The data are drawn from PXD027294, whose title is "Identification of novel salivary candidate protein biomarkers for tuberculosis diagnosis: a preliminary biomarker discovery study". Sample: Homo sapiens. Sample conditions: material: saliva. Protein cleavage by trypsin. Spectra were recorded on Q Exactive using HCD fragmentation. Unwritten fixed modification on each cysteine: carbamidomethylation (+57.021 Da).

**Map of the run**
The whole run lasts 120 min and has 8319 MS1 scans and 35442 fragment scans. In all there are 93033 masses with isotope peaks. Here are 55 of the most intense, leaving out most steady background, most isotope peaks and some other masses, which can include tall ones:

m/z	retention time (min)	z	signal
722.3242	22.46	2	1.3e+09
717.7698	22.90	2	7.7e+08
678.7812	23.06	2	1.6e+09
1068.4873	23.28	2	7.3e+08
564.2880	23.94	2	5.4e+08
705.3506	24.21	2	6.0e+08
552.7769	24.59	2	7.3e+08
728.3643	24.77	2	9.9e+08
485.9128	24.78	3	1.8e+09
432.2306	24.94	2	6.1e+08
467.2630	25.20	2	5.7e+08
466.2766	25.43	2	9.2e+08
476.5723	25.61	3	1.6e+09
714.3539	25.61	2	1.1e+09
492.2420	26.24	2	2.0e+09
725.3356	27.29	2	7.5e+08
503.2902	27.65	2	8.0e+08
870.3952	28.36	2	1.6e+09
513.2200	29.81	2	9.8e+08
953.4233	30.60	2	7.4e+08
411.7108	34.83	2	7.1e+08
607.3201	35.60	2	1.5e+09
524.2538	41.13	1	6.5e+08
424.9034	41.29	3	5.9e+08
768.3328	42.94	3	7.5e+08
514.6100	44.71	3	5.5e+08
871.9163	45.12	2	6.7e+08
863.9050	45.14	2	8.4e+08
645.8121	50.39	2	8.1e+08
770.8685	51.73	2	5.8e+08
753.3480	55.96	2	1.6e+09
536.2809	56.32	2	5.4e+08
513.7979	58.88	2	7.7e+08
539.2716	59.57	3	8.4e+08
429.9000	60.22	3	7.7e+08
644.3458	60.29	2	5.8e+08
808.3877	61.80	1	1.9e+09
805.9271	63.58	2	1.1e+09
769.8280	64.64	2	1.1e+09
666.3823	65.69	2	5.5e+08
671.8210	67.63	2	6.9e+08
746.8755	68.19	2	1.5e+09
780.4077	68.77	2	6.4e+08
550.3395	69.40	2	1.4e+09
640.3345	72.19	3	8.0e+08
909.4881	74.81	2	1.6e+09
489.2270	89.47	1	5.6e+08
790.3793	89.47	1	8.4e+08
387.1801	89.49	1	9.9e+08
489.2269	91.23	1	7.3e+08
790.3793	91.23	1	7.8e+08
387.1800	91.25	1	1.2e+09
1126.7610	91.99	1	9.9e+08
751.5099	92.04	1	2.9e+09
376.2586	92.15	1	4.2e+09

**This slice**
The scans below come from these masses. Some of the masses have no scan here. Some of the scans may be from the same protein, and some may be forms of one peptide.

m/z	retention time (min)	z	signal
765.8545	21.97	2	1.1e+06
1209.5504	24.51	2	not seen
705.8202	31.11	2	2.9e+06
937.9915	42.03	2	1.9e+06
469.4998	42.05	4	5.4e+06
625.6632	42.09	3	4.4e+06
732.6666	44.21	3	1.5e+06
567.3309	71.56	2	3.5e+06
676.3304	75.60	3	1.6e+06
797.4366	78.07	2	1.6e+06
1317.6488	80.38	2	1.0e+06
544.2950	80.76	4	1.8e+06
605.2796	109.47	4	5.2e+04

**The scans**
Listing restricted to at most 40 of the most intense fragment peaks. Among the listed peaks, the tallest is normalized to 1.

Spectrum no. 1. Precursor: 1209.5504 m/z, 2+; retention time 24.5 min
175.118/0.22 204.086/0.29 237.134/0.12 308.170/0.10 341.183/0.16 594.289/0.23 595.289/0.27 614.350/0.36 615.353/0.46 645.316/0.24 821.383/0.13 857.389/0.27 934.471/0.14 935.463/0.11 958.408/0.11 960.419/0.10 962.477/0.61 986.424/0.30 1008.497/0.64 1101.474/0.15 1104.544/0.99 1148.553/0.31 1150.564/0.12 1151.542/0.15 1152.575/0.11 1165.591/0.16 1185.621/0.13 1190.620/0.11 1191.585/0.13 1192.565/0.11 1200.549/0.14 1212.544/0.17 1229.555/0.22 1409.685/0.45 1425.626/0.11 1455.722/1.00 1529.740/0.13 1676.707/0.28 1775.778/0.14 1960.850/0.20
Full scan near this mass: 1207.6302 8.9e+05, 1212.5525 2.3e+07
Assignments: [(175.118, "y1 +R"), (645.316, "y5"), (857.389, "y7 +PD"), (986.424, "y8 +E"), (1101.474, "y9 +D"), (1229.555, "y10 +K"), (1676.707, "y14"), (1775.778, "y15 +V"), (1960.850, "y17 +GQ"), (1212.544, "y10-NH3"), (341.183, "b4-H2O"), (821.383, "b16-NH3²⁺"), (1200.549, "precursor-H2O²⁺")]
Suggested sequence: VGTTVGQVCATDKDEPDTMHTR
Confidence: 0.90
Protein: Desmocollin-2 (DSC2, Q02487)

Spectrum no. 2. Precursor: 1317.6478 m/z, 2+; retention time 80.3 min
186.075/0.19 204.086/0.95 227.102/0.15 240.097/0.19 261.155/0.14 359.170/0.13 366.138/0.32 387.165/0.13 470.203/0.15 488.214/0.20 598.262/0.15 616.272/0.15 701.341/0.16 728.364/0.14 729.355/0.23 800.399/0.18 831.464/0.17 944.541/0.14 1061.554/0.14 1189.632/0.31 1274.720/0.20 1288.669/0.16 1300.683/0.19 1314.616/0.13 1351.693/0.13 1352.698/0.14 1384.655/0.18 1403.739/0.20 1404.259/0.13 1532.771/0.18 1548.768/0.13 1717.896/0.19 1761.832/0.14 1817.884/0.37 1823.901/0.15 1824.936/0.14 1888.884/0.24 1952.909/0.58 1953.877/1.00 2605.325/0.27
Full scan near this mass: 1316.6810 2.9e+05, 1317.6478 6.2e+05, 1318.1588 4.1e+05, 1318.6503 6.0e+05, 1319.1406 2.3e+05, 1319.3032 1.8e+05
Assignments: [(261.155, "y2 +NK"), (1061.554, "y9"), (1189.632, "y11 +GA"), (1288.669, "y12 +V"), (1548.768, "y14 +ME"), (1817.884, "y17 +GPD"), (1888.884, "y18 +A"), (240.097, "b2-NH3"), (387.165, "b3-NH3"), (488.214, "b4-NH3"), (616.272, "b5-NH3"), (728.364, "b6-H2O"), (729.355, "b6-NH3"), (800.399, "b7-NH3")]
Suggested sequence: QQFTQLAGPDMEVGATDLMNILNK
Confidence: 0.90
Protein: Calpain small subunit 2 (CAPNS2, Q96L46)

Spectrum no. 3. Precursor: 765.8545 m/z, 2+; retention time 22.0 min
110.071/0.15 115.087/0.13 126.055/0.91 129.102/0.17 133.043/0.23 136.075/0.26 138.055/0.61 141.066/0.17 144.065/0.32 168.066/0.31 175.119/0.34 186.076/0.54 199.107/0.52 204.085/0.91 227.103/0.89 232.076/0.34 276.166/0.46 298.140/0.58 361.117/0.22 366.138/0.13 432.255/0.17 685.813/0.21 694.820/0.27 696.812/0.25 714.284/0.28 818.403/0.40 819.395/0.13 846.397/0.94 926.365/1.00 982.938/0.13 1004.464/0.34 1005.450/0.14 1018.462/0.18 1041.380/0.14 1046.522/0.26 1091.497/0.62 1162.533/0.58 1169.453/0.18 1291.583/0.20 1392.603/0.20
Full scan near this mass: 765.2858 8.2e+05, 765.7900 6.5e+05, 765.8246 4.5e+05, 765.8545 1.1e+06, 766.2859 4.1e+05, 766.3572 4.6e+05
Assignments: [(175.119, "y1 +R"), (432.255, "y4 +AVS"), (846.397, "y8"), (1004.464, "y10 +GT"), (1091.497, "y11 +S"), (1162.533, "y12 +A"), (1291.583, "y13 +E"), (694.820, "y14²⁺ +P"), (685.813, "y14-H2O²⁺"), (115.087, "a2"), (298.140, "internal-APE")]
Suggested sequence: AAPEASGTPS(+27.99)SDAVSR
Confidence: 0.35
Close rivals: AAPEASGTPSS(+27.99)DAVSR (0.35); AAPEASGT(+27.99)PSSDAVSR (0.20); something unlisted (0.10)
Same sequence; the site is what is uncertain.
Protein: Coronin-1A (CORO1A, P31146)

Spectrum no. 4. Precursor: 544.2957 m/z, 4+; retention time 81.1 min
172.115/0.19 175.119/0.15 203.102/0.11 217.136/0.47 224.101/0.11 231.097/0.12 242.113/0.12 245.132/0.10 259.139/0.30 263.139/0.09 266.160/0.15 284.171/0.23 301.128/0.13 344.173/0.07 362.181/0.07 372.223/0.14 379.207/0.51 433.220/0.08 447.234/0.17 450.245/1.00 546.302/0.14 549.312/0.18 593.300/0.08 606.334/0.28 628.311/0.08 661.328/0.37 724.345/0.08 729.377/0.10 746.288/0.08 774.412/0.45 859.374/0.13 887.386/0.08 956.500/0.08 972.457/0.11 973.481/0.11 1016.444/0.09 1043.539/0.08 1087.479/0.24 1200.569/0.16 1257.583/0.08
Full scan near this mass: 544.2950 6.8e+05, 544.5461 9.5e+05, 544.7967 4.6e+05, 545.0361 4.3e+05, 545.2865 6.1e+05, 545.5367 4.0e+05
Assignments: [(175.119, "y1 +R"), (450.245, "b4"), (628.311, "b12²⁺"), (1043.539, "y19-NH3²⁺"), (433.220, "b4-NH3")]
Suggested sequence: AQLHPPPAEEQGPAGLRLHR
Confidence: 0.60
Close rivals: something unlisted (0.40)
Protein: Isoform 2 of Disintegrin and metalloproteinase domain-containing protein 8 (ADAM8, P78325-2), if the peptide is right

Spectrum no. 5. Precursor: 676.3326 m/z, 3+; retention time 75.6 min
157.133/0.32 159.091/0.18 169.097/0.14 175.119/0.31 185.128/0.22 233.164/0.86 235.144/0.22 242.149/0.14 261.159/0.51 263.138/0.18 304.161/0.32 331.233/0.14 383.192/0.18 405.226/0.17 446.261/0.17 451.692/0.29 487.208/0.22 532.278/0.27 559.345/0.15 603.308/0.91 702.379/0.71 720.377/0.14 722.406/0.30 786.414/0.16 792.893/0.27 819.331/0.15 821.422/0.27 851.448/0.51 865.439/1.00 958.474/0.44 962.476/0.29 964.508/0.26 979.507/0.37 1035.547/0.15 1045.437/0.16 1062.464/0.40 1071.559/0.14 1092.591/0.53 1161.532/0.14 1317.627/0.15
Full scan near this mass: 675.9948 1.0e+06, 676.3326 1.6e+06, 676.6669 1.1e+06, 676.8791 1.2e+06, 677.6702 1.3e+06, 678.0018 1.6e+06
Assignments: [(175.119, "y1 +R"), (405.226, "y3 +MV"), (720.377, "y6 +VTD"), (821.422, "y7 +T"), (958.474, "y8 +H"), (1071.559, "y9 +L"), (1317.627, "y11 +DM"), (792.893, "y14²⁺ +PAV"), (185.128, "b2 +AL"), (157.133, "a2")]
Suggested sequence: ALEEPAVDMLHTVTDMVR
Confidence: 0.90
Protein: Interferon-induced GTP-binding protein Mx1 (MX1, P20591)
Probably mixed in: QGHFYGETAAVYVAVEER (3+), giving y2 304.161, y5 603.308, y6 702.379, y7 865.439, y8 964.508, y9 1035.547, b10 1062.464, b11 1161.532

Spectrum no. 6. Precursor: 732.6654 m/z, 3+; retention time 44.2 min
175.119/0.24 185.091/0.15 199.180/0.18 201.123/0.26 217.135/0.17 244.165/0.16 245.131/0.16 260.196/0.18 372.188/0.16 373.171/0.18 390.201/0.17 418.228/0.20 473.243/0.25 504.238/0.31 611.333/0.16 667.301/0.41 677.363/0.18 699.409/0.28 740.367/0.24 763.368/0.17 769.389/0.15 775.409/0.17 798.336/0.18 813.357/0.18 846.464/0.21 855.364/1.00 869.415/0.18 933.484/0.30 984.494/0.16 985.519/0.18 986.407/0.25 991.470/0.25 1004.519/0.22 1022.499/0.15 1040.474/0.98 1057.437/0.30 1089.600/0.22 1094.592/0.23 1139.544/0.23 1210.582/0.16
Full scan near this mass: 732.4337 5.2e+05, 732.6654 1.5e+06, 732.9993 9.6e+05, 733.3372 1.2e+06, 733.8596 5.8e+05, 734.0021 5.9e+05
Assignments: [(390.201, "y3 +QDK"), (504.238, "y4 +N"), (667.301, "y5 +Y"), (798.336, "y6 +M"), (855.364, "y7 +G"), (986.407, "y8 +M"), (1057.437, "y9 +A"), (611.333, "b5"), (740.367, "b6 +E"), (869.415, "b7 +E"), (1040.474, "b10 +GGG"), (1139.544, "b11 +V"), (1210.582, "b12 +A"), (372.188, "y3-H2O"), (373.171, "y3-NH3")]
Suggested sequence: LVHNFEEGGGVAMGMYNQDK
Confidence: 0.99
Protein: Isocitrate dehydrogenase [NADP] cytoplasmic (IDH1, O75874)

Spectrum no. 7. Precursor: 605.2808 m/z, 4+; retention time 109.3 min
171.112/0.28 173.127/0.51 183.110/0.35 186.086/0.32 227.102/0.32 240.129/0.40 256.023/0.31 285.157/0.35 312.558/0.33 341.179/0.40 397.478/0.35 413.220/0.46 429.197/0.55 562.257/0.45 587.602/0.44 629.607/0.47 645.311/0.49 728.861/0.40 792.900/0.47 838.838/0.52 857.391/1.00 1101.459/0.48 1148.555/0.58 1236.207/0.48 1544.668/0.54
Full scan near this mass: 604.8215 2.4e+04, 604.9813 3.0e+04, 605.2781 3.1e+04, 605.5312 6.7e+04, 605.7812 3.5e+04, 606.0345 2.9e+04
The same neutral mass as scan 1, in a different charge state, but 85 min later. Shared peaks include scan 1's y5, y7 and y9.
Assignments: [(413.220, "y3 +HTR"), (645.311, "y5 +TM"), (857.391, "y7 +PD"), (429.197, "y7²⁺"), (1101.459, "y9 +DE"), (838.838, "y14²⁺"), (240.129, "b3-H2O"), (341.179, "b4-H2O"), (1544.668, "b15-NH3")]
Suggested sequence: VGTTVGQVCATDKDEPDTMHTR
Confidence: 0.60
Close rivals: something unlisted (0.40)
Protein: Desmocollin-2 (DSC2, Q02487), if the peptide is right

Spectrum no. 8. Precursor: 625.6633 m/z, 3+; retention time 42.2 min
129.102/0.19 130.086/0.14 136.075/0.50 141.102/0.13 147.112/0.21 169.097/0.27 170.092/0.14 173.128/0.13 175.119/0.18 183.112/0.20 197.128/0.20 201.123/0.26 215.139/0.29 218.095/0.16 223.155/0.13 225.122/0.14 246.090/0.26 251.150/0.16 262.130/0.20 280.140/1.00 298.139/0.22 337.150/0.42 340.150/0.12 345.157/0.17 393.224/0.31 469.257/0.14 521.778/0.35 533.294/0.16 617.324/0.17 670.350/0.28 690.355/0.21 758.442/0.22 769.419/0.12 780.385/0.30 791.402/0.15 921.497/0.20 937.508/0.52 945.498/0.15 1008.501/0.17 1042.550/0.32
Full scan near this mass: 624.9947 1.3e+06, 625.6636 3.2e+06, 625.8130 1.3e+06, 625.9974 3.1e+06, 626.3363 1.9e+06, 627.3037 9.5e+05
Assignments: [(147.112, "y1 +K"), (533.294, "y5"), (670.350, "y6 +H"), (769.419, "y7 +V"), (937.508, "y9 +PA"), (469.257, "y9²⁺"), (280.140, "b3 +AAH"), (393.224, "b4 +L"), (690.355, "b7 +PAE"), (129.102, "y1-H2O"), (130.086, "y1-NH3"), (262.130, "b3-H2O"), (298.139, "internal-PAE")]
Suggested sequence: AAHLPAEFTPAVHASLDK
Confidence: 0.90
Protein: Hemoglobin subunit alpha (HBA1, P69905) (or a close relative)

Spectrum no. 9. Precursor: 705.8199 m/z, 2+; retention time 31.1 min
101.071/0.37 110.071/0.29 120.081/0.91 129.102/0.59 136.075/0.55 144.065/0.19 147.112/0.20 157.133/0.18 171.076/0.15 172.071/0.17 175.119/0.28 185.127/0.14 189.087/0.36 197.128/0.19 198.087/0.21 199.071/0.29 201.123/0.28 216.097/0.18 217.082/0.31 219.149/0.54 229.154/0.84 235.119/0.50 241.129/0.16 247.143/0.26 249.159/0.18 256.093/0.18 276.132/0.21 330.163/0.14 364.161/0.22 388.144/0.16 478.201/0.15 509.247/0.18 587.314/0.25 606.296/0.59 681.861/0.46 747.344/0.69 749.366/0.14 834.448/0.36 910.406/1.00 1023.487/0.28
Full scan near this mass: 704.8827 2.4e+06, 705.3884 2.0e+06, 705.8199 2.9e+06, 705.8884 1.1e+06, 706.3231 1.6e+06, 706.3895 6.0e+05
Assignments: [(330.163, "y3 +PVD"), (587.314, "y5 +TR"), (747.344, "y6 +C"), (910.406, "y7 +Y"), (1023.487, "y8 +L"), (217.082, "b2 +DT"), (388.144, "b4 +GN"), (199.071, "b2-H2O"), (256.093, "b3-H2O"), (189.087, "a2"), (136.075, "imm(Y)")]
Suggested sequence: DTGNLYCTRPVD
Confidence: 0.99
Protein: Desmocollin-2 (DSC2, Q02487)

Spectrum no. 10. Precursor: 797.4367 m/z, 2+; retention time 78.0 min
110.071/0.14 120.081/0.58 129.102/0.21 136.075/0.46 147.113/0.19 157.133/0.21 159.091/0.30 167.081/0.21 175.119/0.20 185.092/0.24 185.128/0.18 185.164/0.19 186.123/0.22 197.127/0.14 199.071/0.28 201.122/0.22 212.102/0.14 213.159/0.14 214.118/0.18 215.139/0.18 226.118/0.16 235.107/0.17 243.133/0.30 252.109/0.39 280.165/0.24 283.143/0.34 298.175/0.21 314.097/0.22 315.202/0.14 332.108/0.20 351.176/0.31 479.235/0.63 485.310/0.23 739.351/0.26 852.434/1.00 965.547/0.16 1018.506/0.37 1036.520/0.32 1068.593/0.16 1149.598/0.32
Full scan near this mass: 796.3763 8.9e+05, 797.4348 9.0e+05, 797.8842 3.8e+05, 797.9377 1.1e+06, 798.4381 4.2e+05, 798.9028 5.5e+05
Assignments: [(252.109, "b2 +NH"), (351.176, "b3 +V"), (479.235, "b4 +Q"), (739.351, "b6 +PY"), (852.434, "b7 +I"), (1036.520, "b9 +PS"), (1149.598, "b10 +I"), (185.128, "y2-H2O"), (1018.506, "b9-H2O"), (280.165, "internal-IPS-H2O"), (298.175, "internal-IPS"), (110.071, "imm(H)"), (136.075, "imm(Y)")]
Suggested sequence: NHVQPYIPSILEAL
Confidence: 0.99
Protein: Protein Niban 2 (NIBAN2, Q96TA1)

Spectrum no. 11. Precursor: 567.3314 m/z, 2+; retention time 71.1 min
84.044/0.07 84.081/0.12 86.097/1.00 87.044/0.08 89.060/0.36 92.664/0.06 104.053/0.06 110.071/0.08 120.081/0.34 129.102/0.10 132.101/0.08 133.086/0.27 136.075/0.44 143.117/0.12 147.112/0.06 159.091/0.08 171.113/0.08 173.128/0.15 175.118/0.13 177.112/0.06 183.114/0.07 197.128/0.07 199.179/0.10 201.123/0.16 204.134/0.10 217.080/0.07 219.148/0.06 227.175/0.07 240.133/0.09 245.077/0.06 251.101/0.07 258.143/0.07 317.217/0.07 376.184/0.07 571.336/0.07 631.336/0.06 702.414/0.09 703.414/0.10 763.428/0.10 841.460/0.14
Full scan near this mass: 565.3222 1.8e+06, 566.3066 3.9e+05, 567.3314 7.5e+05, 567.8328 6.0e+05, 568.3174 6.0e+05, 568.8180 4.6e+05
Assignments: [(147.112, "y1 +K"), (763.428, "y6"), (201.123, "b2 +SL"), (258.143, "b3 +G"), (129.102, "y1-H2O"), (183.114, "b2-H2O"), (240.133, "b3-H2O"), (173.128, "a2"), (376.184, "internal-FID"), (84.044, "imm(Q-NH3)"), (84.081, "imm(K-NH3)"), (86.097, "imm(L/I)"), (120.081, "imm(F)")]
Suggested sequence: SLGIFIDLQK
Confidence: 0.90
Protein: SH3 domain and tetratricopeptide repeat-containing protein 1 (SH3TC1, Q8TE82)

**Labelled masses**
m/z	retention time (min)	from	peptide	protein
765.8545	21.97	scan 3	AAPEASGTPS(+27.99)SDAVSR (site uncertain)	CORO1A
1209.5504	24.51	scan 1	VGTTVGQVCATDKDEPDTMHTR	DSC2
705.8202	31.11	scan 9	DTGNLYCTRPVD	DSC2
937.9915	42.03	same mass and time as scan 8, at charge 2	AAHLPAEFTPAVHASLDK	HBA1 (or a close relative)
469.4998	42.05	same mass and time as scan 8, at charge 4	AAHLPAEFTPAVHASLDK	HBA1 (or a close relative)
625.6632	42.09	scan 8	AAHLPAEFTPAVHASLDK	HBA1 (or a close relative)
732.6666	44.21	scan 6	LVHNFEEGGGVAMGMYNQDK	IDH1
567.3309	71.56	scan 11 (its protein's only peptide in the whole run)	SLGIFIDLQK	SH3TC1 (rests on one peptide)
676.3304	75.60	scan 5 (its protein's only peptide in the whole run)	ALEEPAVDMLHTVTDMVR	MX1 (rests on one peptide)
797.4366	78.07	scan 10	NHVQPYIPSILEAL	NIBAN2
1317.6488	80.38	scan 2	QQFTQLAGPDMEVGATDLMNILNK	CAPNS2
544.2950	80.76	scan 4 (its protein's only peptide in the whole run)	AQLHPPPAEEQGPAGLRLHR (uncertain)	ADAM8, if the peptide is right (rests on one peptide)
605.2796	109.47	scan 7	VGTTVGQVCATDKDEPDTMHTR (uncertain)	DSC2, if the peptide is right

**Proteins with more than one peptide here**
- Scans 1 and 9: 2 peptides of Desmocollin-2 (DSC2, Q02487). These scans cover residues 191-202 and 258-279 of its 901 residues. Scan 7 may belong here too.